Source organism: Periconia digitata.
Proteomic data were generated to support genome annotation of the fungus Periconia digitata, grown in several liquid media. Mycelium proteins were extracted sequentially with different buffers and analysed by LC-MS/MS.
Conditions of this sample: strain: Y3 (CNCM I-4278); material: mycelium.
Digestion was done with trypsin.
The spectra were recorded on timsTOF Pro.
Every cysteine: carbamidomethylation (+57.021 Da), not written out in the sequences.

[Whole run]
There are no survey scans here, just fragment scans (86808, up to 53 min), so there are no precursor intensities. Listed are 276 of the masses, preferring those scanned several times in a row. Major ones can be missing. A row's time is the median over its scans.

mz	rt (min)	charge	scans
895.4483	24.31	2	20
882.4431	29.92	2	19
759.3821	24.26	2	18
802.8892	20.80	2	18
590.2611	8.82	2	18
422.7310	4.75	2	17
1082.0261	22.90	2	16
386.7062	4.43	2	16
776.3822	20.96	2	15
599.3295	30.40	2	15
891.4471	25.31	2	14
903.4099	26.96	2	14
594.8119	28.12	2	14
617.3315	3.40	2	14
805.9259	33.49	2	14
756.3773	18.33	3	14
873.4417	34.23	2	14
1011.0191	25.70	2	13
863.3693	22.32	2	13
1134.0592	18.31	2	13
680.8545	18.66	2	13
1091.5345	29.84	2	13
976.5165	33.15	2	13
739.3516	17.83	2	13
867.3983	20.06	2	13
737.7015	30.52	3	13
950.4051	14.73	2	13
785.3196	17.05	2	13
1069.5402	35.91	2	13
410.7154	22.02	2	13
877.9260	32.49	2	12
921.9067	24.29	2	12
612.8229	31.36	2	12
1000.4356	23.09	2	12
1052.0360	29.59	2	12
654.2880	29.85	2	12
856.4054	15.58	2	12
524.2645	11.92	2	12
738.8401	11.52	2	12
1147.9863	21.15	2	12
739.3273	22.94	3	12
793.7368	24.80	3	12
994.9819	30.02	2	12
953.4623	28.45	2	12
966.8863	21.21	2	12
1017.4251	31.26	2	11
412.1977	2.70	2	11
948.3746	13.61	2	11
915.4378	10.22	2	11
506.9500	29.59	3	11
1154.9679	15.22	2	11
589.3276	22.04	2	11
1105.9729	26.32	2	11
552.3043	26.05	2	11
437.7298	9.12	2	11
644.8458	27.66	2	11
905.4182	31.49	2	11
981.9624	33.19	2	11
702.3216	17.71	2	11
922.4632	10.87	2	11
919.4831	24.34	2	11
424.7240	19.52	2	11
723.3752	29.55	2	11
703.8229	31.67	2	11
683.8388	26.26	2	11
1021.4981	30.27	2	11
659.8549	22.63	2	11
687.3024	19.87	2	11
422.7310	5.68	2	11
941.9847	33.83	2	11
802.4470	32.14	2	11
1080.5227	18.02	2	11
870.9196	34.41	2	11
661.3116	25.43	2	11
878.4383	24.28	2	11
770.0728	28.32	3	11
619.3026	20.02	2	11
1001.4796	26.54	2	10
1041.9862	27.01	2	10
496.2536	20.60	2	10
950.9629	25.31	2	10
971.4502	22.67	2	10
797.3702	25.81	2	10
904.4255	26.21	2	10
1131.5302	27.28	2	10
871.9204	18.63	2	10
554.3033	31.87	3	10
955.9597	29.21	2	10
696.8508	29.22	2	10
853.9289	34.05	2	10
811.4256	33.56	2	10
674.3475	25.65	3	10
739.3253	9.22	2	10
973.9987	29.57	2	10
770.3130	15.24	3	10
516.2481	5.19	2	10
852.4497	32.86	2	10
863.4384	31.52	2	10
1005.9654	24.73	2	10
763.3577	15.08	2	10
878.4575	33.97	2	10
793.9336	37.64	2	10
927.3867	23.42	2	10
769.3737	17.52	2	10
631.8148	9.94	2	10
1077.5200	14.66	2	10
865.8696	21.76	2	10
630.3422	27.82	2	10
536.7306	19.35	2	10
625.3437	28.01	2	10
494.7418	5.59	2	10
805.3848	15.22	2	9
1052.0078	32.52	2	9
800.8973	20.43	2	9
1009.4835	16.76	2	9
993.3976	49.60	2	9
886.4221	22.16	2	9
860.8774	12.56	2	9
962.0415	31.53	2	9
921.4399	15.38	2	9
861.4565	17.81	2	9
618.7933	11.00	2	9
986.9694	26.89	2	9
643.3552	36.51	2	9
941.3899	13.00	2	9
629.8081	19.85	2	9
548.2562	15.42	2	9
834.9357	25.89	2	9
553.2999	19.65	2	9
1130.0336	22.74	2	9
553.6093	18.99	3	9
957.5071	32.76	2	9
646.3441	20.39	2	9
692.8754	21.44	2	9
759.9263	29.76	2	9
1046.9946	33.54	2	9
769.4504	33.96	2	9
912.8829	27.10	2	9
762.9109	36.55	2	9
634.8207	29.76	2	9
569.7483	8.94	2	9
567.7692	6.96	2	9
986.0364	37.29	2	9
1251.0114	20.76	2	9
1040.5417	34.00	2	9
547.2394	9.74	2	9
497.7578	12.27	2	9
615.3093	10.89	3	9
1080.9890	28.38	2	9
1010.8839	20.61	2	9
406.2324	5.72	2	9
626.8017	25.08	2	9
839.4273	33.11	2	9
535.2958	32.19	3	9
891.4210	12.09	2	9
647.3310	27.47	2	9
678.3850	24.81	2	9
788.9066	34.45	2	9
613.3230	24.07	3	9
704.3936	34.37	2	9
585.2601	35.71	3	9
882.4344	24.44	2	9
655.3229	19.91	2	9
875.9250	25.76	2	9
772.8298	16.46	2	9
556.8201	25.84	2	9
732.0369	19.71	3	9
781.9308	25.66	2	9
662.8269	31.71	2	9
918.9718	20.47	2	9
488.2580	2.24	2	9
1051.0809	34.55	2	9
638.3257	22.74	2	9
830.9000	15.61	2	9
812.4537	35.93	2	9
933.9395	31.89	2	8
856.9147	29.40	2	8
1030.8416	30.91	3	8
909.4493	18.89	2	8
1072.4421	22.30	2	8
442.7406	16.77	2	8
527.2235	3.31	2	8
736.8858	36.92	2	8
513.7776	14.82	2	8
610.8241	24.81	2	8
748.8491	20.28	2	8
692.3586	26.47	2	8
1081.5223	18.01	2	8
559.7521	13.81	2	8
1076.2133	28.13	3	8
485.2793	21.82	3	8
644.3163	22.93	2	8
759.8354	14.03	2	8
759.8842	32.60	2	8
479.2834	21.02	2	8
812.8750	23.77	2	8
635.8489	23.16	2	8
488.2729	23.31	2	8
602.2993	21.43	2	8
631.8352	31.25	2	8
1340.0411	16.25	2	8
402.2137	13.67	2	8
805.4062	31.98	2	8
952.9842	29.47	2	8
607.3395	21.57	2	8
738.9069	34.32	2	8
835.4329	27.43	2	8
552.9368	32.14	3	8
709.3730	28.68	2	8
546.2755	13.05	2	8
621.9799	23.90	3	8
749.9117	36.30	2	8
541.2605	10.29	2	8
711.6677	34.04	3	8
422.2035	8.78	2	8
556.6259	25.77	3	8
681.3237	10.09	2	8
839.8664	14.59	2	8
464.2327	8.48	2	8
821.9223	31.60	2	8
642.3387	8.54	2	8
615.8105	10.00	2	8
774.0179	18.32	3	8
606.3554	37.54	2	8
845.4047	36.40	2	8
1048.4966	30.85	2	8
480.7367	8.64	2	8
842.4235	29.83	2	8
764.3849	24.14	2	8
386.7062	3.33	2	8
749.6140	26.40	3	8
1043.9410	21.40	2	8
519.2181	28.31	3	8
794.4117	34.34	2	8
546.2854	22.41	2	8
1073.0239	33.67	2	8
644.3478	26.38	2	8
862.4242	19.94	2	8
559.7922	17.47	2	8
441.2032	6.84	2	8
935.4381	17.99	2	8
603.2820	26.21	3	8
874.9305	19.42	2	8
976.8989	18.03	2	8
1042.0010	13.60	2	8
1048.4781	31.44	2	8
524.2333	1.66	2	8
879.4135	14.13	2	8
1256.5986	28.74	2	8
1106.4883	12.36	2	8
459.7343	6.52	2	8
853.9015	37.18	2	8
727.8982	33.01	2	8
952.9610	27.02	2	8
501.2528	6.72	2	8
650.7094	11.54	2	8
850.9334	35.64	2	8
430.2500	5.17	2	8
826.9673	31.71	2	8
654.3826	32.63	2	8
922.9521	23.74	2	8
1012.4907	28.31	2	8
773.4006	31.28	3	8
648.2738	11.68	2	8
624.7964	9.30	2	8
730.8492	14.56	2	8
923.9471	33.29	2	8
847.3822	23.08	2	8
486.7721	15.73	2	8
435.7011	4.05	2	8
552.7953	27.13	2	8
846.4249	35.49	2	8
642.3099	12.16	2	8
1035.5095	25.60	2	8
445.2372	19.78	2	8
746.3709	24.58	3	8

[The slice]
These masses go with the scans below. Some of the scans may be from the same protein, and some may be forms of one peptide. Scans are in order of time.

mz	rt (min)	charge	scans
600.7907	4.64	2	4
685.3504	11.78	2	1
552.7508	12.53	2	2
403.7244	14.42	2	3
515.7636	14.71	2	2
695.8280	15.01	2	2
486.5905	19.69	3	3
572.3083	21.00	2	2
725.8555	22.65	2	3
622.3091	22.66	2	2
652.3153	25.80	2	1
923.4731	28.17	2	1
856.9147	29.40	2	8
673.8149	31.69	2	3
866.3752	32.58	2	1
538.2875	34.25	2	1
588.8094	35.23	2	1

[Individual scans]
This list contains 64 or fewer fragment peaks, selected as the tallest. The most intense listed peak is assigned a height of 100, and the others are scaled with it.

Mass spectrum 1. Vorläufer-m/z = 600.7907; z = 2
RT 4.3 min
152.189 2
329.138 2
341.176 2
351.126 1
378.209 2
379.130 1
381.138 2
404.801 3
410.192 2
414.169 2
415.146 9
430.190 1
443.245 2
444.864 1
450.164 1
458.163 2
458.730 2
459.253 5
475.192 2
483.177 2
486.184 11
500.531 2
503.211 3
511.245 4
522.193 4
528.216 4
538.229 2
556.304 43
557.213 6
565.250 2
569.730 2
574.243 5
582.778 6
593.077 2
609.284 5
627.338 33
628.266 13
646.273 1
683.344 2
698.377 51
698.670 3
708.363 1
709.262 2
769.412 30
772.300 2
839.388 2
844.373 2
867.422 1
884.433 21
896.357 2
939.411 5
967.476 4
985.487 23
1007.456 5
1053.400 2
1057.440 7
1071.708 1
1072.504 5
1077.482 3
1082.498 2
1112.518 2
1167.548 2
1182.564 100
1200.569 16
Peptide: unidentified

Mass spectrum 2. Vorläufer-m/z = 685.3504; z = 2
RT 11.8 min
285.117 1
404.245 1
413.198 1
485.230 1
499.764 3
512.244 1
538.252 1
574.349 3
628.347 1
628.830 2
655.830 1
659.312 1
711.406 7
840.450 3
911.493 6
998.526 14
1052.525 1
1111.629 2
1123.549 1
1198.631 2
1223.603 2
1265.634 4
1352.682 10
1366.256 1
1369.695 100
Peptide: NGSISAEHGLGVTK
Chance of being right: 99%
Source protein: D-2-hydroxyglutarate dehydrogenase, mitochondrial (PDIGIT_LOCUS2488, A0A9W4XLI2)
Fragment assignments:
285.117 1 n/a
404.245 1 y4
413.198 1 n/a
485.230 1 n/a
499.764 3 y10^2
512.244 1 b11^2
538.252 1 n/a
574.349 3 y6
628.347 1 y13^2
628.830 2 n/a
655.830 1 n/a
659.312 1 b7
711.406 7 y7
840.450 3 y8
911.493 6 y9
998.526 14 y10
1052.525 1 n/a
1111.629 2 y11
1123.549 1 n/a
1198.631 2 y12
1223.603 2 b13
1265.634 4 n/a
1352.682 10 n/a
1366.256 1 n/a
1369.695 100 precursor

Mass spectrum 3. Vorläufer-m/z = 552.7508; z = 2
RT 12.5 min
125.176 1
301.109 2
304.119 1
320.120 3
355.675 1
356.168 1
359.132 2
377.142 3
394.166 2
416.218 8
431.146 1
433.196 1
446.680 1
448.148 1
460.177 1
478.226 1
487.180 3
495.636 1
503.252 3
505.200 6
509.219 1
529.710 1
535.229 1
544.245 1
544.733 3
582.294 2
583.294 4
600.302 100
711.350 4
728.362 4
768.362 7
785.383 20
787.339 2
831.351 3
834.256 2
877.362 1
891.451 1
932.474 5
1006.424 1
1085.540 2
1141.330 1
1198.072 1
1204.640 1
Peptide: DGFGQPSPSGR
Chance of being right: 99%
Source protein: Sorting nexin MVP1 (PDIGIT_LOCUS14420, A0A9W4XWQ1)
Fragment assignments:
125.176 1 n/a
301.109 2 n/a
304.119 1 n/a
320.120 3 b3
355.675 1 y7-18^2
356.168 1 y7-17^2
359.132 2 b4-18
377.142 3 b4
394.166 2 n/a
416.218 8 y4
431.146 1 n/a
433.196 1 n/a
446.680 1 n/a
448.148 1 n/a
460.177 1 n/a
478.226 1 n/a
487.180 3 n/a
495.636 1 n/a
503.252 3 y5
505.200 6 b5
509.219 1 n/a
529.710 1 n/a
535.229 1 n/a
544.245 1 n/a
544.733 3 n/a
582.294 2 y6-18
583.294 4 n/a
600.302 100 y6
711.350 4 n/a
728.362 4 y7
768.362 7 y8-17
785.383 20 y8
787.339 2 n/a
831.351 3 n/a
834.256 2 n/a
877.362 1 n/a
891.451 1 n/a
932.474 5 n/a
1006.424 1 n/a
1085.540 2 n/a
1141.330 1 n/a
1198.072 1 n/a
1204.640 1 n/a

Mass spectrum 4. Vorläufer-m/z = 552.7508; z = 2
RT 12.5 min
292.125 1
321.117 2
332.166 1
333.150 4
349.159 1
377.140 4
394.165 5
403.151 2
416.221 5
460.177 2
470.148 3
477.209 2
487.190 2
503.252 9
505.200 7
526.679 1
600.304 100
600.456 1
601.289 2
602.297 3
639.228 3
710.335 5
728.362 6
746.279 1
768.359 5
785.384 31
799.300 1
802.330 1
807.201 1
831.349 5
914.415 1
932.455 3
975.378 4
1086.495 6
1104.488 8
Same precursor as scan 3 and at about the same time. The peaks in common include scan 3's b4, b5, y4, y5, y6, y7 and y8.
Peptide: DGFGQPSPSGR
Chance of being right: 99%
Source protein: Sorting nexin MVP1 (PDIGIT_LOCUS14420, A0A9W4XWQ1)
Fragment assignments:
292.125 1 a3
321.117 2 n/a
332.166 1 n/a
333.150 4 internal FGQ
349.159 1 n/a
377.140 4 b4
394.165 5 n/a
403.151 2 n/a
416.221 5 y4
460.177 2 n/a
470.148 3 n/a
477.209 2 n/a
487.190 2 b5-18
503.252 9 y5
505.200 7 b5
526.679 1 n/a
600.304 100 y6
600.456 1 n/a
601.289 2 n/a
602.297 3 n/a
639.228 3 n/a
710.335 5 n/a
728.362 6 y7
746.279 1 n/a
768.359 5 y8-17
785.384 31 y8
799.300 1 n/a
802.330 1 n/a
807.201 1 n/a
831.349 5 n/a
914.415 1 n/a
932.455 3 y9
975.378 4 n/a
1086.495 6 n/a
1104.488 8 n/a

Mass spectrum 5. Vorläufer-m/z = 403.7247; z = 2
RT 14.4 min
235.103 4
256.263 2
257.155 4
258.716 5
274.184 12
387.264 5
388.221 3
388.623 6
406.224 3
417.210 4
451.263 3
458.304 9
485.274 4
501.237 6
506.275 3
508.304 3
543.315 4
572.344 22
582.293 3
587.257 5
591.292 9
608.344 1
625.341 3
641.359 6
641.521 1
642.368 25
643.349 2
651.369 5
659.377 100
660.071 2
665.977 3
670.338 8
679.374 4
Peptide: FSNALVR
Chance of being right: 99%
Source protein: Sorting nexin MVP1 (PDIGIT_LOCUS14420, A0A9W4XWQ1)
Fragment assignments:
235.103 4 b2
256.263 2 n/a
257.155 4 y2-17
258.716 5 n/a
274.184 12 y2
387.264 5 y3
388.221 3 n/a
388.623 6 n/a
406.224 3 n/a
417.210 4 n/a
451.263 3 n/a
458.304 9 y4
485.274 4 n/a
501.237 6 n/a
506.275 3 n/a
508.304 3 n/a
543.315 4 n/a
572.344 22 y5
582.293 3 n/a
587.257 5 n/a
591.292 9 n/a
608.344 1 n/a
625.341 3 n/a
641.359 6 y6-18
641.521 1 n/a
642.368 25 n/a
643.349 2 n/a
651.369 5 n/a
659.377 100 y6
660.071 2 n/a
665.977 3 n/a
670.338 8 n/a
679.374 4 n/a

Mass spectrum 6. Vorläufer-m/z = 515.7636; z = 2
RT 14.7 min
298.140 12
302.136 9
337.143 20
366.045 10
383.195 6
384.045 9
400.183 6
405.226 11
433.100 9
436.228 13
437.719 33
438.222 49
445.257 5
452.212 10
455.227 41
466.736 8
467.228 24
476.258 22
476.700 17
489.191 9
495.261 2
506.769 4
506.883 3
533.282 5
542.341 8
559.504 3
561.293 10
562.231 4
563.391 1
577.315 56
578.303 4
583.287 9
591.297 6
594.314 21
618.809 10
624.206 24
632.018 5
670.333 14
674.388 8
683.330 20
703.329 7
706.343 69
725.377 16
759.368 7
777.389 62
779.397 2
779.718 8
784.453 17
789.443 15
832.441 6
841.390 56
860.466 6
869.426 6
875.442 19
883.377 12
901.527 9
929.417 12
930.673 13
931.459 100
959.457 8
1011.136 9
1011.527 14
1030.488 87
Peptide: VGPAETAVMR
Chance of being right: 99%
Source protein: Enoyl reductase (ER) domain-containing protein (PDIGIT_LOCUS14562, A0A9W4USP6)
Fragment assignments:
298.140 12 internal PAE
302.136 9 n/a
337.143 20 n/a
366.045 10 n/a
383.195 6 n/a
384.045 9 n/a
400.183 6 n/a
405.226 11 y3
433.100 9 n/a
436.228 13 n/a
437.719 33 y8^2
438.222 49 n/a
445.257 5 n/a
452.212 10 n/a
455.227 41 n/a
466.736 8 n/a
467.228 24 n/a
476.258 22 y4
476.700 17 n/a
489.191 9 n/a
495.261 2 n/a
506.769 4 precursor-18^2
506.883 3 n/a
533.282 5 n/a
542.341 8 n/a
559.504 3 n/a
561.293 10 n/a
562.231 4 n/a
563.391 1 n/a
577.315 56 y5
578.303 4 n/a
583.287 9 n/a
591.297 6 n/a
594.314 21 n/a
618.809 10 n/a
624.206 24 n/a
632.018 5 n/a
670.333 14 n/a
674.388 8 n/a
683.330 20 n/a
703.329 7 n/a
706.343 69 y6
725.377 16 b8
759.368 7 y7-18
777.389 62 y7
779.397 2 n/a
779.718 8 n/a
784.453 17 n/a
789.443 15 n/a
832.441 6 n/a
841.390 56 n/a
860.466 6 n/a
869.426 6 n/a
875.442 19 n/a
883.377 12 n/a
901.527 9 n/a
929.417 12 n/a
930.673 13 n/a
931.459 100 y9
959.457 8 n/a
1011.136 9 n/a
1011.527 14 n/a
1030.488 87 n/a

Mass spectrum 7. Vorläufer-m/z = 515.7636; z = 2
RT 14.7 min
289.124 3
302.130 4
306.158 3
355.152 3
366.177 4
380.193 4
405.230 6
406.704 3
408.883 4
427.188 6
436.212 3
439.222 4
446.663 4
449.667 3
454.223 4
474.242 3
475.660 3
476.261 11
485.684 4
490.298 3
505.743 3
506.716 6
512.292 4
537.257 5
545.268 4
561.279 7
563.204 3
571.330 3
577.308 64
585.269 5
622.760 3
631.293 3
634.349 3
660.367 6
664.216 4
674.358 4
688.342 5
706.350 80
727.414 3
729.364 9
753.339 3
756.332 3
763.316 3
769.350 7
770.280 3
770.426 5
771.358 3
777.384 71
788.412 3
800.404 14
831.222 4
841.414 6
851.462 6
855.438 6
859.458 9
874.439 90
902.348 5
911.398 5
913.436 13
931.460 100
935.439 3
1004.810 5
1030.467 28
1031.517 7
Same precursor as scan 6 and at about the same time. Recurring here: that scan's y4, y5, y6, y7 and y9.
Peptide: VGPAETAVMR
Chance of being right: 99%
Source protein: Enoyl reductase (ER) domain-containing protein (PDIGIT_LOCUS14562, A0A9W4USP6)
Fragment assignments:
289.124 3 n/a
302.130 4 internal AET
306.158 3 y2
355.152 3 n/a
366.177 4 n/a
380.193 4 y7-18^2
405.230 6 n/a
406.704 3 n/a
408.883 4 n/a
427.188 6 n/a
436.212 3 b5-18
439.222 4 n/a
446.663 4 n/a
449.667 3 n/a
454.223 4 b5
474.242 3 n/a
475.660 3 n/a
476.261 11 y4
485.684 4 n/a
490.298 3 n/a
505.743 3 n/a
506.716 6 n/a
512.292 4 n/a
537.257 5 b6-18
545.268 4 n/a
561.279 7 n/a
563.204 3 n/a
571.330 3 n/a
577.308 64 y5
585.269 5 n/a
622.760 3 n/a
631.293 3 n/a
634.349 3 n/a
660.367 6 n/a
664.216 4 n/a
674.358 4 n/a
688.342 5 y6-18
706.350 80 y6
727.414 3 n/a
729.364 9 n/a
753.339 3 n/a
756.332 3 n/a
763.316 3 n/a
769.350 7 n/a
770.280 3 n/a
770.426 5 n/a
771.358 3 n/a
777.384 71 y7
788.412 3 n/a
800.404 14 n/a
831.222 4 n/a
841.414 6 n/a
851.462 6 n/a
855.438 6 n/a
859.458 9 n/a
874.439 90 y8
902.348 5 n/a
911.398 5 n/a
913.436 13 n/a
931.460 100 y9
935.439 3 n/a
1004.810 5 n/a
1030.467 28 n/a
1031.517 7 n/a

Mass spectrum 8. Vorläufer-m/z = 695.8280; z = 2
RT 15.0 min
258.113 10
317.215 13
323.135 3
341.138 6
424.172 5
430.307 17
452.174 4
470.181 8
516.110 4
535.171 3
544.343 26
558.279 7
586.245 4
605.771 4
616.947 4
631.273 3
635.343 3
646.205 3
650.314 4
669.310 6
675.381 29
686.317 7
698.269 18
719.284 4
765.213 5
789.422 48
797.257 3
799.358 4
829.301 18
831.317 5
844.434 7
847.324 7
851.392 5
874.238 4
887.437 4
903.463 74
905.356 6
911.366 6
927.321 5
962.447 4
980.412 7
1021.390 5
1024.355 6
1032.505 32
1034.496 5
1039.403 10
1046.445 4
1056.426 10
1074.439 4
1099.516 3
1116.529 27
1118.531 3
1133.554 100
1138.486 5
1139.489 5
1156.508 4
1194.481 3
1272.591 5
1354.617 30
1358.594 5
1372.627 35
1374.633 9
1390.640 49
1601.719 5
Peptide: EQTENNMNLVAK
Chance of being right: 99%
Source protein: Enoyl reductase (ER) domain-containing protein (PDIGIT_LOCUS14562, A0A9W4USP6)
Fragment assignments:
258.113 10 n/a
317.215 13 y3
323.135 3 n/a
341.138 6 b3-18
424.172 5 n/a
430.307 17 y4
452.174 4 n/a
470.181 8 b4-18
516.110 4 n/a
535.171 3 n/a
544.343 26 y5
558.279 7 y10-18^2
586.245 4 n/a
605.771 4 n/a
616.947 4 n/a
631.273 3 n/a
635.343 3 n/a
646.205 3 n/a
650.314 4 n/a
669.310 6 n/a
675.381 29 y6
686.317 7 n/a
698.269 18 b6-18
719.284 4 n/a
765.213 5 n/a
789.422 48 y7
797.257 3 n/a
799.358 4 n/a
829.301 18 b7-18
831.317 5 n/a
844.434 7 n/a
847.324 7 b7
851.392 5 n/a
874.238 4 n/a
887.437 4 n/a
903.463 74 y8
905.356 6 n/a
911.366 6 n/a
927.321 5 n/a
962.447 4 n/a
980.412 7 n/a
1021.390 5 n/a
1024.355 6 n/a
1032.505 32 y9
1034.496 5 n/a
1039.403 10 n/a
1046.445 4 a9
1056.426 10 b9-18
1074.439 4 b9
1099.516 3 n/a
1116.529 27 y10-17
1118.531 3 n/a
1133.554 100 y10
1138.486 5 n/a
1139.489 5 n/a
1156.508 4 n/a
1194.481 3 n/a
1272.591 5 n/a
1354.617 30 n/a
1358.594 5 n/a
1372.627 35 n/a
1374.633 9 n/a
1390.640 49 n/a
1601.719 5 n/a

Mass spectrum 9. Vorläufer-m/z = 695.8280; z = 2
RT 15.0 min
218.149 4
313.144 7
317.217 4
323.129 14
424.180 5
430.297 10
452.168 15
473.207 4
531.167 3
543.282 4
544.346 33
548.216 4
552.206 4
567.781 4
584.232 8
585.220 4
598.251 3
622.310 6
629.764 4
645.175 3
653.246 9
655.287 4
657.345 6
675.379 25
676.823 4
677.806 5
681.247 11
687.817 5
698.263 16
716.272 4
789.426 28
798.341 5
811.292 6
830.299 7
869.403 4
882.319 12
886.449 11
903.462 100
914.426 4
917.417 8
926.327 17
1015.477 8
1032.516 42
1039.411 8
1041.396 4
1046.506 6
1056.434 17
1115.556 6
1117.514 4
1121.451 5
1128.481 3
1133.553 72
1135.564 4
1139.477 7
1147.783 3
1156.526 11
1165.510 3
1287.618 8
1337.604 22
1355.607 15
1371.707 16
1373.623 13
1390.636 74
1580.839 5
Same precursor as scan 8 and at about the same time. Shared peaks include that scan's y3, y4, y5, y6, y7, y8, y9 and y10.
Peptide: EQTENNMNLVAK
Chance of being right: 99%
Source protein: Enoyl reductase (ER) domain-containing protein (PDIGIT_LOCUS14562, A0A9W4USP6)
Fragment assignments:
218.149 4 y2
313.144 7 n/a
317.217 4 y3
323.129 14 n/a
424.180 5 n/a
430.297 10 y4
452.168 15 n/a
473.207 4 n/a
531.167 3 n/a
543.282 4 n/a
544.346 33 y5
548.216 4 n/a
552.206 4 n/a
567.781 4 n/a
584.232 8 b5-18
585.220 4 b5-17
598.251 3 n/a
622.310 6 y11-18^2
629.764 4 n/a
645.175 3 n/a
653.246 9 n/a
655.287 4 n/a
657.345 6 n/a
675.379 25 y6
676.823 4 n/a
677.806 5 n/a
681.247 11 n/a
687.817 5 n/a
698.263 16 b6-18
716.272 4 b6
789.426 28 y7
798.341 5 n/a
811.292 6 n/a
830.299 7 b7-17
869.403 4 n/a
882.319 12 n/a
886.449 11 y8-17
903.462 100 y8
914.426 4 n/a
917.417 8 n/a
926.327 17 n/a
1015.477 8 y9-17
1032.516 42 y9
1039.411 8 n/a
1041.396 4 n/a
1046.506 6 n/a
1056.434 17 b9-18
1115.556 6 y10-18
1117.514 4 n/a
1121.451 5 n/a
1128.481 3 n/a
1133.553 72 y10
1135.564 4 n/a
1139.477 7 n/a
1147.783 3 n/a
1156.526 11 n/a
1165.510 3 n/a
1287.618 8 n/a
1337.604 22 n/a
1355.607 15 n/a
1371.707 16 n/a
1373.623 13 n/a
1390.636 74 n/a
1580.839 5 n/a

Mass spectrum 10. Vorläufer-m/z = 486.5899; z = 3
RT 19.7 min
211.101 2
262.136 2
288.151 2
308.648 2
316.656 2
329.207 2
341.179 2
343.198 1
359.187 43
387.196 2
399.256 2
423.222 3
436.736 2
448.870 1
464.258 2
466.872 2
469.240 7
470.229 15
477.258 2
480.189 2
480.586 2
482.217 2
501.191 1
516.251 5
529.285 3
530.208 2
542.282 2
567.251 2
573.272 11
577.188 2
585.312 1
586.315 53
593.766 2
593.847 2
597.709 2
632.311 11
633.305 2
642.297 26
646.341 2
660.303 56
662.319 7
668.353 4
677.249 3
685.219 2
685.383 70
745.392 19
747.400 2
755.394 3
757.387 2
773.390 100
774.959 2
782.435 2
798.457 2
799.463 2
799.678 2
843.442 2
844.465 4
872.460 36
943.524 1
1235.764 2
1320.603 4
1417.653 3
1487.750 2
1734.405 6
Peptide: GVKRM[Oxidation]PLSTAHSGT
Chance of being right: 70%
Source protein: F-box domain-containing protein (PDIGIT_LOCUS5148, A0A9W4UB45), if the peptide is right
Fragment assignments:
211.101 2 n/a
262.136 2 n/a
288.151 2 n/a
308.648 2 n/a
316.656 2 n/a
329.207 2 n/a
341.179 2 n/a
343.198 1 b6^2
359.187 43 n/a
387.196 2 y8^2
399.256 2 n/a
423.222 3 n/a
436.736 2 n/a
448.870 1 n/a
464.258 2 n/a
466.872 2 n/a
469.240 7 n/a
470.229 15 n/a
477.258 2 n/a
480.189 2 n/a
480.586 2 precursor-18^3
482.217 2 n/a
501.191 1 n/a
516.251 5 n/a
529.285 3 b10^2
530.208 2 n/a
542.282 2 n/a
567.251 2 n/a
573.272 11 y6
577.188 2 n/a
585.312 1 n/a
586.315 53 n/a
593.766 2 n/a
593.847 2 n/a
597.709 2 n/a
632.311 11 n/a
633.305 2 n/a
642.297 26 y7-18
646.341 2 n/a
660.303 56 y7
662.319 7 n/a
668.353 4 b6-17
677.249 3 n/a
685.219 2 n/a
685.383 70 b6
745.392 19 n/a
747.400 2 n/a
755.394 3 n/a
757.387 2 n/a
773.390 100 y8
774.959 2 n/a
782.435 2 n/a
798.457 2 b7
799.463 2 n/a
799.678 2 n/a
843.442 2 n/a
844.465 4 n/a
872.460 36 n/a
943.524 1 n/a
1235.764 2 n/a
1320.603 4 n/a
1417.653 3 n/a
1487.750 2 n/a
1734.405 6 n/a

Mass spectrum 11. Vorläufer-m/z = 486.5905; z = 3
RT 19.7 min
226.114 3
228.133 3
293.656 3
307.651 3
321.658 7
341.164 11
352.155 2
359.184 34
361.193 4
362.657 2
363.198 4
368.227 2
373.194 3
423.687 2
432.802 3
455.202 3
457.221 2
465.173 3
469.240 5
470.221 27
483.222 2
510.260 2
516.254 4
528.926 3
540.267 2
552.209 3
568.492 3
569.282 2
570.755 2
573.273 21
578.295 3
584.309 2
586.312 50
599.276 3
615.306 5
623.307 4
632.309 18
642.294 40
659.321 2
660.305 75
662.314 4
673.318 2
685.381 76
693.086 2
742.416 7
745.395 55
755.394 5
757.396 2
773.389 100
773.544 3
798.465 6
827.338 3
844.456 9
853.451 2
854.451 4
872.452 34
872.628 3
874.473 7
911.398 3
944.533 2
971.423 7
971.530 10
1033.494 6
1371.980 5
Peptide: GVKRM[Oxidation]PLSTAHSGT
Chance of being right: 50%
Source protein: F-box domain-containing protein (PDIGIT_LOCUS5148, A0A9W4UB45), if the peptide is right
Fragment assignments:
226.114 3 n/a
228.133 3 n/a
293.656 3 n/a
307.651 3 n/a
321.658 7 n/a
341.164 11 n/a
352.155 2 n/a
359.184 34 n/a
361.193 4 n/a
362.657 2 n/a
363.198 4 n/a
368.227 2 n/a
373.194 3 n/a
423.687 2 n/a
432.802 3 n/a
455.202 3 n/a
457.221 2 n/a
465.173 3 n/a
469.240 5 n/a
470.221 27 n/a
483.222 2 n/a
510.260 2 n/a
516.254 4 n/a
528.926 3 n/a
540.267 2 n/a
552.209 3 n/a
568.492 3 n/a
569.282 2 n/a
570.755 2 n/a
573.273 21 y6
578.295 3 y11-18^2
584.309 2 n/a
586.312 50 n/a
599.276 3 n/a
615.306 5 n/a
623.307 4 n/a
632.309 18 n/a
642.294 40 y7-18
659.321 2 n/a
660.305 75 y7
662.314 4 n/a
673.318 2 n/a
685.381 76 b6
693.086 2 n/a
742.416 7 n/a
745.395 55 n/a
755.394 5 n/a
757.396 2 n/a
773.389 100 y8
773.544 3 n/a
798.465 6 b7
827.338 3 n/a
844.456 9 n/a
853.451 2 n/a
854.451 4 n/a
872.452 34 n/a
872.628 3 n/a
874.473 7 n/a
911.398 3 n/a
944.533 2 n/a
971.423 7 n/a
971.530 10 n/a
1033.494 6 n/a
1371.980 5 n/a

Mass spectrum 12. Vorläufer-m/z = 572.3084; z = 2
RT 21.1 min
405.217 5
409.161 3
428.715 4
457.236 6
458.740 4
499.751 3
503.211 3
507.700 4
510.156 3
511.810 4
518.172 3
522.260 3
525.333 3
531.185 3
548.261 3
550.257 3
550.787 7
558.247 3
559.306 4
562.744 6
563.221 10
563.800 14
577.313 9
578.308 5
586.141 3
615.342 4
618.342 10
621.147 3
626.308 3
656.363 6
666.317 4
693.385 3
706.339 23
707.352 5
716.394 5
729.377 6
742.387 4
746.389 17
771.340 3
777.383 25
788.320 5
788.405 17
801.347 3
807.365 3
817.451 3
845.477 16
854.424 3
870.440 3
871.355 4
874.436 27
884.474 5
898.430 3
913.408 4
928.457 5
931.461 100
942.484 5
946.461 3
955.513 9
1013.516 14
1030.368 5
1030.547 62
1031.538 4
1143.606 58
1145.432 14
Compared with scan 6, the neutral mass is about 113.09 Da heavier. Shared peaks include that scan's y5, y6, y7 and y9.
Peptide: LVGPAETAVMR
Chance of being right: 99%
Source protein: Enoyl reductase (ER) domain-containing protein (PDIGIT_LOCUS14562, A0A9W4USP6)
Fragment assignments:
405.217 5 n/a
409.161 3 n/a
428.715 4 y8-18^2
457.236 6 y9-18^2
458.740 4 n/a
499.751 3 n/a
503.211 3 n/a
507.700 4 n/a
510.156 3 n/a
511.810 4 n/a
518.172 3 n/a
522.260 3 n/a
525.333 3 n/a
531.185 3 n/a
548.261 3 n/a
550.257 3 n/a
550.787 7 n/a
558.247 3 n/a
559.306 4 y5-18
562.744 6 n/a
563.221 10 n/a
563.800 14 precursor-17^2
577.313 9 y5
578.308 5 n/a
586.141 3 n/a
615.342 4 n/a
618.342 10 n/a
621.147 3 n/a
626.308 3 n/a
656.363 6 n/a
666.317 4 n/a
693.385 3 n/a
706.339 23 y6
707.352 5 n/a
716.394 5 n/a
729.377 6 n/a
742.387 4 n/a
746.389 17 n/a
771.340 3 n/a
777.383 25 y7
788.320 5 n/a
788.405 17 n/a
801.347 3 n/a
807.365 3 n/a
817.451 3 n/a
845.477 16 n/a
854.424 3 n/a
870.440 3 n/a
871.355 4 n/a
874.436 27 y8
884.474 5 n/a
898.430 3 n/a
913.408 4 n/a
928.457 5 n/a
931.461 100 y9
942.484 5 n/a
946.461 3 n/a
955.513 9 n/a
1013.516 14 y10-17
1030.368 5 n/a
1030.547 62 y10
1031.538 4 n/a
1143.606 58 precursor
1145.432 14 n/a

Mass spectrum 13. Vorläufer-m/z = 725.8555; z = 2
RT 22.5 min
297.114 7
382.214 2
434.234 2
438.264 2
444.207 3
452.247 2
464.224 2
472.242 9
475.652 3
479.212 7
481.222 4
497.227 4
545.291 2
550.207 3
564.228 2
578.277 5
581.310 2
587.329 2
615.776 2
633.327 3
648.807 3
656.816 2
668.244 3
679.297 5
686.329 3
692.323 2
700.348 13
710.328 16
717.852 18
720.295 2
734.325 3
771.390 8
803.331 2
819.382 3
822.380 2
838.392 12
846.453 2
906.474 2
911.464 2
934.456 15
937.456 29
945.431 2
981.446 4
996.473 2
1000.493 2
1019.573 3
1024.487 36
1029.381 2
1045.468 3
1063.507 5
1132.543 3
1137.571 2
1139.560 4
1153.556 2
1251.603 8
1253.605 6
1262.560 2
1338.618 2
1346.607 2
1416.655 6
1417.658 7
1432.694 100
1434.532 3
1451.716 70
Peptide: QANLSVQEEFTGK
Chance of being right: 99%
Source protein: Sorting nexin MVP1 (PDIGIT_LOCUS14420, A0A9W4XWQ1)
Fragment assignments:
297.114 7 b3-17
382.214 2 n/a
434.234 2 y4-18
438.264 2 n/a
444.207 3 internal SVQE
452.247 2 y4
464.224 2 n/a
472.242 9 n/a
475.652 3 n/a
479.212 7 n/a
481.222 4 n/a
497.227 4 b5-17
545.291 2 n/a
550.207 3 n/a
564.228 2 n/a
578.277 5 n/a
581.310 2 n/a
587.329 2 n/a
615.776 2 n/a
633.327 3 n/a
648.807 3 n/a
656.816 2 n/a
668.244 3 n/a
679.297 5 n/a
686.329 3 n/a
692.323 2 y6-18
700.348 13 n/a
710.328 16 y6
717.852 18 n/a
720.295 2 n/a
734.325 3 n/a
771.390 8 n/a
803.331 2 n/a
819.382 3 n/a
822.380 2 n/a
838.392 12 y7
846.453 2 n/a
906.474 2 n/a
911.464 2 n/a
934.456 15 n/a
937.456 29 y8
945.431 2 n/a
981.446 4 n/a
996.473 2 n/a
1000.493 2 n/a
1019.573 3 n/a
1024.487 36 y9
1029.381 2 n/a
1045.468 3 n/a
1063.507 5 n/a
1132.543 3 n/a
1137.571 2 y10
1139.560 4 n/a
1153.556 2 n/a
1251.603 8 y11
1253.605 6 n/a
1262.560 2 n/a
1338.618 2 n/a
1346.607 2 n/a
1416.655 6 n/a
1417.658 7 n/a
1432.694 100 n/a
1434.532 3 n/a
1451.716 70 n/a

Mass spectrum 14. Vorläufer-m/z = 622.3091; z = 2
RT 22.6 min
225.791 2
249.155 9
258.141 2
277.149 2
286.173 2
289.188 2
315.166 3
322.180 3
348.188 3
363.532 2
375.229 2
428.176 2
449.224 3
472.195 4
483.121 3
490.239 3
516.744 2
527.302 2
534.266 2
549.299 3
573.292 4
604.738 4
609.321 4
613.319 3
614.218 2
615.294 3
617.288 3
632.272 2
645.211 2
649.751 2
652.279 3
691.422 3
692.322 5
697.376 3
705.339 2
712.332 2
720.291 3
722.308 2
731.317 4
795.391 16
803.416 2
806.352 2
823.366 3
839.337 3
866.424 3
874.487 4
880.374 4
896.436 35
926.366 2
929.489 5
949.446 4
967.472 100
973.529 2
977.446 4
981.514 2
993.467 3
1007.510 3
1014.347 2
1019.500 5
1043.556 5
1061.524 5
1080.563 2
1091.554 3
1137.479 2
Peptide: YIATDASFVEK
Chance of being right: 99%
Source protein: Sorting nexin MVP1 (PDIGIT_LOCUS14420, A0A9W4XWQ1)
Fragment assignments:
225.791 2 n/a
249.155 9 a2
258.141 2 y2-18
277.149 2 n/a
286.173 2 n/a
289.188 2 n/a
315.166 3 n/a
322.180 3 n/a
348.188 3 b3
363.532 2 n/a
375.229 2 y3
428.176 2 n/a
449.224 3 n/a
472.195 4 n/a
483.121 3 n/a
490.239 3 n/a
516.744 2 n/a
527.302 2 n/a
534.266 2 n/a
549.299 3 n/a
573.292 4 n/a
604.738 4 n/a
609.321 4 y5
613.319 3 precursor-18^2
614.218 2 n/a
615.294 3 n/a
617.288 3 b6-18
632.272 2 n/a
645.211 2 n/a
649.751 2 n/a
652.279 3 n/a
691.422 3 n/a
692.322 5 n/a
697.376 3 n/a
705.339 2 n/a
712.332 2 n/a
720.291 3 n/a
722.308 2 n/a
731.317 4 n/a
795.391 16 y7
803.416 2 n/a
806.352 2 n/a
823.366 3 n/a
839.337 3 n/a
866.424 3 n/a
874.487 4 n/a
880.374 4 n/a
896.436 35 y8
926.366 2 n/a
929.489 5 n/a
949.446 4 y9-18
967.472 100 y9
973.529 2 n/a
977.446 4 n/a
981.514 2 n/a
993.467 3 n/a
1007.510 3 n/a
1014.347 2 n/a
1019.500 5 n/a
1043.556 5 n/a
1061.524 5 n/a
1080.563 2 y10
1091.554 3 n/a
1137.479 2 n/a

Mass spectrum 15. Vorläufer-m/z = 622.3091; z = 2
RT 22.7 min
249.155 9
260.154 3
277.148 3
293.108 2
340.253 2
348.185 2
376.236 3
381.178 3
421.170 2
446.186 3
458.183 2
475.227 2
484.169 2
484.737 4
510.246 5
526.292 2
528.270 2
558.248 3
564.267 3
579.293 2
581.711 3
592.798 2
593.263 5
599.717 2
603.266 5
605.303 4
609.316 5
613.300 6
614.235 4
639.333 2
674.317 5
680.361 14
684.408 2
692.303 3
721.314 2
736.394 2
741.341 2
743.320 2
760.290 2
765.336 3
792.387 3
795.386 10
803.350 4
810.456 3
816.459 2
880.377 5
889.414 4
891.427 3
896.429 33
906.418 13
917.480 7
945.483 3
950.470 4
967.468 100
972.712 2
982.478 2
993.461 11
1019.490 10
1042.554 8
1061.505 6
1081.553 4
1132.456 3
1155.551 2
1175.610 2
The same precursor as scan 14 and at about the same time. Shared peaks include that scan's b3, y5, y7, y8 and y9.
Peptide: YIATDASFVEK
Chance of being right: 99%
Source protein: Sorting nexin MVP1 (PDIGIT_LOCUS14420, A0A9W4XWQ1)
Fragment assignments:
249.155 9 a2
260.154 3 n/a
277.148 3 b2
293.108 2 n/a
340.253 2 n/a
348.185 2 b3
376.236 3 n/a
381.178 3 n/a
421.170 2 internal DASF
446.186 3 n/a
458.183 2 n/a
475.227 2 y9-18^2
484.169 2 n/a
484.737 4 n/a
510.246 5 n/a
526.292 2 n/a
528.270 2 n/a
558.248 3 n/a
564.267 3 b5
579.293 2 n/a
581.711 3 n/a
592.798 2 n/a
593.263 5 n/a
599.717 2 n/a
603.266 5 n/a
605.303 4 n/a
609.316 5 y5
613.300 6 precursor-18^2
614.235 4 n/a
639.333 2 n/a
674.317 5 n/a
680.361 14 y6
684.408 2 n/a
692.303 3 n/a
721.314 2 n/a
736.394 2 n/a
741.341 2 n/a
743.320 2 n/a
760.290 2 n/a
765.336 3 n/a
792.387 3 n/a
795.386 10 y7
803.350 4 n/a
810.456 3 n/a
816.459 2 n/a
880.377 5 n/a
889.414 4 n/a
891.427 3 n/a
896.429 33 y8
906.418 13 n/a
917.480 7 n/a
945.483 3 n/a
950.470 4 b9-18
967.468 100 y9
972.712 2 n/a
982.478 2 n/a
993.461 11 n/a
1019.490 10 n/a
1042.554 8 n/a
1061.505 6 n/a
1081.553 4 n/a
1132.456 3 n/a
1155.551 2 n/a
1175.610 2 n/a

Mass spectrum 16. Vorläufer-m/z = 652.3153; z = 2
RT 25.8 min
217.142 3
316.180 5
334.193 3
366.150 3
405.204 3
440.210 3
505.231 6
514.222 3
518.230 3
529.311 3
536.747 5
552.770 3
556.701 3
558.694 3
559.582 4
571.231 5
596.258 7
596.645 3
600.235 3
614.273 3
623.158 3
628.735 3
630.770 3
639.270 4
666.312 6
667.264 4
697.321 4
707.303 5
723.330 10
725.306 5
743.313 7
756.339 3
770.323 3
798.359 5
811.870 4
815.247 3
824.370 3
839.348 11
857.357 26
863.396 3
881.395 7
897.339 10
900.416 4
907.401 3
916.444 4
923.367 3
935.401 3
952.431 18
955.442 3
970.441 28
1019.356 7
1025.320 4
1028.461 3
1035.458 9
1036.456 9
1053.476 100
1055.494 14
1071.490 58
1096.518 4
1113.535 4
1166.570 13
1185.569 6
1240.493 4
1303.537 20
Peptide: TAGTGPEENITIT
Chance of being right: 99%
Source protein: Sorting nexin MVP1 (PDIGIT_LOCUS14420, A0A9W4XWQ1)
Fragment assignments:
217.142 3 n/a
316.180 5 y3-18
334.193 3 y3
366.150 3 n/a
405.204 3 n/a
440.210 3 n/a
505.231 6 n/a
514.222 3 n/a
518.230 3 n/a
529.311 3 n/a
536.747 5 n/a
552.770 3 n/a
556.701 3 n/a
558.694 3 n/a
559.582 4 n/a
571.231 5 n/a
596.258 7 b7-18
596.645 3 n/a
600.235 3 n/a
614.273 3 b7
623.158 3 n/a
628.735 3 n/a
630.770 3 n/a
639.270 4 n/a
666.312 6 n/a
667.264 4 n/a
697.321 4 n/a
707.303 5 n/a
723.330 10 n/a
725.306 5 b8-18
743.313 7 b8
756.339 3 n/a
770.323 3 n/a
798.359 5 n/a
811.870 4 n/a
815.247 3 n/a
824.370 3 n/a
839.348 11 b9-18
857.357 26 b9
863.396 3 n/a
881.395 7 n/a
897.339 10 n/a
900.416 4 n/a
907.401 3 n/a
916.444 4 y8
923.367 3 n/a
935.401 3 n/a
952.431 18 b10-18
955.442 3 n/a
970.441 28 b10
1019.356 7 n/a
1025.320 4 n/a
1028.461 3 n/a
1035.458 9 n/a
1036.456 9 n/a
1053.476 100 b11-18
1055.494 14 n/a
1071.490 58 b11
1096.518 4 n/a
1113.535 4 y11-18
1166.570 13 b12-18
1185.569 6 y12-17
1240.493 4 n/a
1303.537 20 n/a

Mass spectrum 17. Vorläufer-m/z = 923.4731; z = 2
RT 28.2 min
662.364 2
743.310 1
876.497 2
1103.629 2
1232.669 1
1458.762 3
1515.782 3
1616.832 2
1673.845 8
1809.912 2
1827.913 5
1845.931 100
Compared with scan 16, the neutral mass is about 542.32 Da heavier. The peaks in common include that scan's b8. Moved by the same mass: scan 16's y3 to 876.497 (y8 here), y8 to 1458.762 (y13 here).
Peptide: TAGTGPEENITITTIAEK
Chance of being right: 90%
Source protein: Sorting nexin MVP1 (PDIGIT_LOCUS14420, A0A9W4XWQ1)
Fragment assignments:
662.364 2 y6
743.310 1 b8
876.497 2 y8
1103.629 2 y10
1232.669 1 y11
1458.762 3 y13
1515.782 3 y14
1616.832 2 y15
1673.845 8 y16
1809.912 2 n/a
1827.913 5 n/a
1845.931 100 precursor

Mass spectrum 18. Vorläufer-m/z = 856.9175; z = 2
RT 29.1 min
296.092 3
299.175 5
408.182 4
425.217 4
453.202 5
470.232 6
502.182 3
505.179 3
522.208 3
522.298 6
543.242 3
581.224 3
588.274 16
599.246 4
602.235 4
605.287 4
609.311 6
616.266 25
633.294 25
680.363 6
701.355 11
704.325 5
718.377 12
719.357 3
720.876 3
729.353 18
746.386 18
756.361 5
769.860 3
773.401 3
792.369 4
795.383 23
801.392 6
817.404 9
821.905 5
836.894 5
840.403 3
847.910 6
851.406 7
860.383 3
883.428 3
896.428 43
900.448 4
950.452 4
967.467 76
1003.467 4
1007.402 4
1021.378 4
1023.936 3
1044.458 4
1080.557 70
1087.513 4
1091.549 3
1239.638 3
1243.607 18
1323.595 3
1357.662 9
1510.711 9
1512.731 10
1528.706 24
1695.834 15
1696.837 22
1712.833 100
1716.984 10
Compared with scan 14, this peptide measures about 469.22 Da heavier. Recurring here: that scan's y5, y7, y8, y9 and y10. Moved by the same mass: scan 14's b3 to 817.404 (b8 here).
Peptide: AINGNYIATDASFVEK
Chance of being right: 99%
Source protein: Sorting nexin MVP1 (PDIGIT_LOCUS14420, A0A9W4XWQ1)
Fragment assignments:
296.092 3 n/a
299.175 5 b3
408.182 4 n/a
425.217 4 n/a
453.202 5 b5-17
470.232 6 b5
502.182 3 n/a
505.179 3 n/a
522.208 3 n/a
522.298 6 y4
543.242 3 n/a
581.224 3 n/a
588.274 16 n/a
599.246 4 n/a
602.235 4 n/a
605.287 4 n/a
609.311 6 y5
616.266 25 b6-17
633.294 25 b6
680.363 6 y6
701.355 11 n/a
704.325 5 n/a
718.377 12 n/a
719.357 3 n/a
720.876 3 n/a
729.353 18 b7-17
746.386 18 b7
756.361 5 y14-17^2
769.860 3 n/a
773.401 3 n/a
792.369 4 n/a
795.383 23 y7
801.392 6 n/a
817.404 9 b8
821.905 5 n/a
836.894 5 n/a
840.403 3 n/a
847.910 6 precursor-18^2
851.406 7 n/a
860.383 3 n/a
883.428 3 n/a
896.428 43 y8
900.448 4 b9-18
950.452 4 y9-17
967.467 76 y9
1003.467 4 n/a
1007.402 4 n/a
1021.378 4 n/a
1023.936 3 n/a
1044.458 4 n/a
1080.557 70 y10
1087.513 4 b11-17
1091.549 3 n/a
1239.638 3 n/a
1243.607 18 y11
1323.595 3 n/a
1357.662 9 y12
1510.711 9 y14-18
1512.731 10 n/a
1528.706 24 y14
1695.834 15 n/a
1696.837 22 n/a
1712.833 100 precursor
1716.984 10 n/a

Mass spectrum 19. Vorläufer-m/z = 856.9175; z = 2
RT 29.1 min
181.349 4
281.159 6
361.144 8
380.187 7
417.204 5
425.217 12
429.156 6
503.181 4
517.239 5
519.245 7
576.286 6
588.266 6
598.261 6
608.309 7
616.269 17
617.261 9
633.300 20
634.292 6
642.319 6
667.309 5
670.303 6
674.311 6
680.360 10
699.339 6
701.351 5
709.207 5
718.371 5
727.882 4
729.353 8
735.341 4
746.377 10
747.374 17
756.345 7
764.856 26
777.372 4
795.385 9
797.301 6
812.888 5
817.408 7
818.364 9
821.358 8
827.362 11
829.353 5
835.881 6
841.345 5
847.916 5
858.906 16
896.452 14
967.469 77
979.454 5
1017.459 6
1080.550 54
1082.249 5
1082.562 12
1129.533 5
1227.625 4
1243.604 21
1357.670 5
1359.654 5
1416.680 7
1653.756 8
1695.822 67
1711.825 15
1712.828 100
The same precursor as scan 18 and at about the same time. Recurring here: that scan's b7, b8, y6, y7, y9, y10, y11 and y12.
Peptide: AINGNYIATDASFVEK
Chance of being right: 99%
Source protein: Sorting nexin MVP1 (PDIGIT_LOCUS14420, A0A9W4XWQ1)
Fragment assignments:
181.349 4 n/a
281.159 6 b3-18
361.144 8 n/a
380.187 7 n/a
417.204 5 n/a
425.217 12 n/a
429.156 6 n/a
503.181 4 n/a
517.239 5 n/a
519.245 7 n/a
576.286 6 n/a
588.266 6 n/a
598.261 6 n/a
608.309 7 n/a
616.269 17 b6-17
617.261 9 n/a
633.300 20 b6
634.292 6 n/a
642.319 6 n/a
667.309 5 n/a
670.303 6 n/a
674.311 6 n/a
680.360 10 y6
699.339 6 y13-17^2
701.351 5 n/a
709.207 5 n/a
718.371 5 n/a
727.882 4 n/a
729.353 8 b7-17
735.341 4 n/a
746.377 10 b7
747.374 17 n/a
756.345 7 y14-17^2
764.856 26 y14^2
777.372 4 y7-18
795.385 9 y7
797.301 6 n/a
812.888 5 y15-17^2
817.408 7 b8
818.364 9 n/a
821.358 8 n/a
827.362 11 n/a
829.353 5 n/a
835.881 6 n/a
841.345 5 n/a
847.916 5 precursor-18^2
858.906 16 n/a
896.452 14 y8
967.469 77 y9
979.454 5 n/a
1017.459 6 n/a
1080.550 54 y10
1082.249 5 n/a
1082.562 12 n/a
1129.533 5 n/a
1227.625 4 n/a
1243.604 21 y11
1357.670 5 y12
1359.654 5 n/a
1416.680 7 n/a
1653.756 8 n/a
1695.822 67 n/a
1711.825 15 n/a
1712.828 100 n/a

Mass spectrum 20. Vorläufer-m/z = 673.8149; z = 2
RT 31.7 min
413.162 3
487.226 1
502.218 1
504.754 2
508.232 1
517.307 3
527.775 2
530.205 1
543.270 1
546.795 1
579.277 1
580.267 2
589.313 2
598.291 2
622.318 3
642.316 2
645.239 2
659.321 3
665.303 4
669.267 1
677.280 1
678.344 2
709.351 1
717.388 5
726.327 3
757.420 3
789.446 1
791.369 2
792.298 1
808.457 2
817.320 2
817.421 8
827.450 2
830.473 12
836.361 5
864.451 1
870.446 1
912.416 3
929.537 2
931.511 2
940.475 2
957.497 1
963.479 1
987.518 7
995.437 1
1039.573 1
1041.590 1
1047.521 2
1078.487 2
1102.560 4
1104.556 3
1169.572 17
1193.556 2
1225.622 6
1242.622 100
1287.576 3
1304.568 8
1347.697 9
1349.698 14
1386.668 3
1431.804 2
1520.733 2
Peptide: DEDGIDIAELEK
Chance of being right: 90%
Source protein: Pre-mRNA-splicing factor CWC24 (PDIGIT_LOCUS7540, A0A9W4UEG1)
Fragment assignments:
413.162 3 n/a
487.226 1 n/a
502.218 1 n/a
504.754 2 n/a
508.232 1 n/a
517.307 3 n/a
527.775 2 n/a
530.205 1 b5
543.270 1 y10-17^2
546.795 1 n/a
579.277 1 n/a
580.267 2 n/a
589.313 2 y5
598.291 2 n/a
622.318 3 n/a
642.316 2 n/a
645.239 2 b6
659.321 3 n/a
665.303 4 precursor-17^2
669.267 1 n/a
677.280 1 n/a
678.344 2 n/a
709.351 1 n/a
717.388 5 n/a
726.327 3 n/a
757.420 3 n/a
789.446 1 n/a
791.369 2 n/a
792.298 1 n/a
808.457 2 n/a
817.320 2 n/a
817.421 8 y7
827.450 2 n/a
830.473 12 n/a
836.361 5 n/a
864.451 1 n/a
870.446 1 n/a
912.416 3 n/a
929.537 2 n/a
931.511 2 n/a
940.475 2 n/a
957.497 1 n/a
963.479 1 n/a
987.518 7 y9
995.437 1 n/a
1039.573 1 n/a
1041.590 1 n/a
1047.521 2 n/a
1078.487 2 n/a
1102.560 4 y10
1104.556 3 n/a
1169.572 17 n/a
1193.556 2 n/a
1225.622 6 n/a
1242.622 100 n/a
1287.576 3 n/a
1304.568 8 n/a
1347.697 9 n/a
1349.698 14 n/a
1386.668 3 n/a
1431.804 2 n/a
1520.733 2 n/a

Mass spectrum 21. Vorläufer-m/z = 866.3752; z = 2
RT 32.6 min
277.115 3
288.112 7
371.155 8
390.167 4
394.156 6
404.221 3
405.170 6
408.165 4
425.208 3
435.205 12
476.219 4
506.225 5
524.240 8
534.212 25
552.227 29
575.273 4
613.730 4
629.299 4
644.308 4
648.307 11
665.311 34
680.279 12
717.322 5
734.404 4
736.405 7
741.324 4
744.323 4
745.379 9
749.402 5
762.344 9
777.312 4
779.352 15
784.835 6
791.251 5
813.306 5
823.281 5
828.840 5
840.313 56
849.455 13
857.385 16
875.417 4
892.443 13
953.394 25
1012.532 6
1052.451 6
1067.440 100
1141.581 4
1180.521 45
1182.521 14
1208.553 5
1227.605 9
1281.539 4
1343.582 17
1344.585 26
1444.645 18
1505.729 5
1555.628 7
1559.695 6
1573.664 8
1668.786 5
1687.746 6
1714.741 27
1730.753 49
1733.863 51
Peptide: SAETYINICNMMER
Chance of being right: 99%
Source protein: Sorting nexin MVP1 (PDIGIT_LOCUS14420, A0A9W4XWQ1)
Fragment assignments:
277.115 3 n/a
288.112 7 n/a
371.155 8 b4-18
390.167 4 n/a
394.156 6 internal ETY
404.221 3 n/a
405.170 6 n/a
408.165 4 n/a
425.208 3 n/a
435.205 12 y3
476.219 4 n/a
506.225 5 n/a
524.240 8 n/a
534.212 25 b5-18
552.227 29 b5
575.273 4 n/a
613.730 4 n/a
629.299 4 n/a
644.308 4 n/a
648.307 11 n/a
665.311 34 b6
680.279 12 y5
717.322 5 n/a
734.404 4 n/a
736.405 7 n/a
741.324 4 n/a
744.323 4 n/a
745.379 9 n/a
749.402 5 n/a
762.344 9 n/a
777.312 4 n/a
779.352 15 b7
784.835 6 n/a
791.251 5 n/a
813.306 5 n/a
823.281 5 y6-17
828.840 5 n/a
840.313 56 y6
849.455 13 n/a
857.385 16 n/a
875.417 4 b8-17
892.443 13 b8
953.394 25 y7
1012.532 6 n/a
1052.451 6 n/a
1067.440 100 y8
1141.581 4 n/a
1180.521 45 y9
1182.521 14 n/a
1208.553 5 n/a
1227.605 9 n/a
1281.539 4 n/a
1343.582 17 y10
1344.585 26 y10 M+1
1444.645 18 y11
1505.729 5 n/a
1555.628 7 n/a
1559.695 6 n/a
1573.664 8 y12
1668.786 5 n/a
1687.746 6 n/a
1714.741 27 n/a
1730.753 49 n/a
1733.863 51 n/a

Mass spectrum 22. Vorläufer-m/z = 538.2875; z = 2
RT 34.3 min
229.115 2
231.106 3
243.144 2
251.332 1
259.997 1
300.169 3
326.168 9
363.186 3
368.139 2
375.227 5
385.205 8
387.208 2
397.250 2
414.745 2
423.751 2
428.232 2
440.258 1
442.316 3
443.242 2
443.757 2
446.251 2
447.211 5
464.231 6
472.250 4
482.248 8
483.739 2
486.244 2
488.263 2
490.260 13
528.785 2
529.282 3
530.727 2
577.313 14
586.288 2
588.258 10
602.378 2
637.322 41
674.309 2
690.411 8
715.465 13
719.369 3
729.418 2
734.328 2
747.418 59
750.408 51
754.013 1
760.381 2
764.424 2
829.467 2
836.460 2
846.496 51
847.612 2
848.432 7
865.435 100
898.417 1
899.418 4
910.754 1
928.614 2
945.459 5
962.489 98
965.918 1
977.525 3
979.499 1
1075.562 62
Peptide: LPDLFDTVR
Chance of being right: 99%
Source protein: Sorting nexin MVP1 (PDIGIT_LOCUS14420, A0A9W4XWQ1)
Fragment assignments:
229.115 2 internal DL
231.106 3 n/a
243.144 2 n/a
251.332 1 n/a
259.997 1 n/a
300.169 3 n/a
326.168 9 b3
363.186 3 n/a
368.139 2 n/a
375.227 5 y3
385.205 8 n/a
387.208 2 n/a
397.250 2 n/a
414.745 2 n/a
423.751 2 n/a
428.232 2 n/a
440.258 1 n/a
442.316 3 n/a
443.242 2 n/a
443.757 2 n/a
446.251 2 n/a
447.211 5 n/a
464.231 6 n/a
472.250 4 y4-18
482.248 8 n/a
483.739 2 n/a
486.244 2 n/a
488.263 2 n/a
490.260 13 y4
528.785 2 n/a
529.282 3 precursor-18^2
530.727 2 n/a
577.313 14 n/a
586.288 2 n/a
588.258 10 internal PDLFD
602.378 2 n/a
637.322 41 y5
674.309 2 n/a
690.411 8 n/a
715.465 13 n/a
719.369 3 n/a
729.418 2 n/a
734.328 2 n/a
747.418 59 n/a
750.408 51 y6
754.013 1 n/a
760.381 2 n/a
764.424 2 n/a
829.467 2 n/a
836.460 2 n/a
846.496 51 n/a
847.612 2 n/a
848.432 7 n/a
865.435 100 y7
898.417 1 n/a
899.418 4 n/a
910.754 1 n/a
928.614 2 n/a
945.459 5 y8-17
962.489 98 y8
965.918 1 n/a
977.525 3 n/a
979.499 1 n/a
1075.562 62 n/a

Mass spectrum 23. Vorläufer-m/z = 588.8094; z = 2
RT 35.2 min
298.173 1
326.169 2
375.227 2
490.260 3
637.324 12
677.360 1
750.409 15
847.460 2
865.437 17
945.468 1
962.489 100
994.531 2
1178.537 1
Against scan 22, the neutral mass is about 101.04 Da heavier. The peaks in common include that scan's y4, y5, y6, y7 and y8.
Peptide: TLPDLFDTVR
Chance of being right: 99%
Source protein: Sorting nexin MVP1 (PDIGIT_LOCUS14420, A0A9W4XWQ1)
Fragment assignments:
298.173 1 n/a
326.169 2 internal LPD
375.227 2 n/a
490.260 3 y4
637.324 12 y5
677.360 1 n/a
750.409 15 y6
847.460 2 n/a
865.437 17 y7
945.468 1 y8-17
962.489 100 y8
994.531 2 n/a
1178.537 1 n/a

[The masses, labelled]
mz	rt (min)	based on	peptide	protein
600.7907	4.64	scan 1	unassigned	-
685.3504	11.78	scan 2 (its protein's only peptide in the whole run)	NGSISAEHGLGVTK	D-2-hydroxyglutarate dehydrogenase, mitochondrial (A0A9W4XLI2) (rests on one peptide)
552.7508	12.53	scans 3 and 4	DGFGQPSPSGR	Sorting nexin MVP1 (A0A9W4XWQ1)
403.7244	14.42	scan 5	FSNALVR	Sorting nexin MVP1 (A0A9W4XWQ1)
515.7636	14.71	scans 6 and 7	VGPAETAVMR	Enoyl reductase (ER) domain-containing protein (A0A9W4USP6)
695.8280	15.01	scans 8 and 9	EQTENNMNLVAK	Enoyl reductase (ER) domain-containing protein (A0A9W4USP6)
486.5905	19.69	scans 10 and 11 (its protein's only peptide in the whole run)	GVKRM[Oxidation]PLSTAHSGT (uncertain)	F-box domain-containing protein (A0A9W4UB45), if the peptide is right (rests on one peptide)
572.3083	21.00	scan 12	LVGPAETAVMR	Enoyl reductase (ER) domain-containing protein (A0A9W4USP6)
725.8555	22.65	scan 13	QANLSVQEEFTGK	Sorting nexin MVP1 (A0A9W4XWQ1)
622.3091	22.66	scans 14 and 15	YIATDASFVEK	Sorting nexin MVP1 (A0A9W4XWQ1)
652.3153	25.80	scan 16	TAGTGPEENITIT	Sorting nexin MVP1 (A0A9W4XWQ1)
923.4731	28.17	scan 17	TAGTGPEENITITTIAEK	Sorting nexin MVP1 (A0A9W4XWQ1)
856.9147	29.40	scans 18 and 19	AINGNYIATDASFVEK	Sorting nexin MVP1 (A0A9W4XWQ1)
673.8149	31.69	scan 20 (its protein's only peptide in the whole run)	DEDGIDIAELEK	Pre-mRNA-splicing factor CWC24 (A0A9W4UEG1) (rests on one peptide)
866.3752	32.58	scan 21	SAETYINICNMMER	Sorting nexin MVP1 (A0A9W4XWQ1)
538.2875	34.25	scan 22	LPDLFDTVR	Sorting nexin MVP1 (A0A9W4XWQ1)
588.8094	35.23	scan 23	TLPDLFDTVR	Sorting nexin MVP1 (A0A9W4XWQ1)

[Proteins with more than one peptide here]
- Scans 3, 4, 5, 13, 14, 15, 16, 17, 18, 19, 21, 22 and 23: 10 peptides of Sorting nexin MVP1 (PDIGIT_LOCUS14420, A0A9W4XWQ1). These scans cover residues 155-165, 184-201, 255-270, 278-284, 310-322, 335-344 and 350-363 of its 569 residues.
- Scans 6, 7, 8, 9 and 12: 3 peptides of Enoyl reductase (ER) domain-containing protein (PDIGIT_LOCUS14562, A0A9W4USP6). These scans cover residues 250-261 and 290-300 of its 355 residues.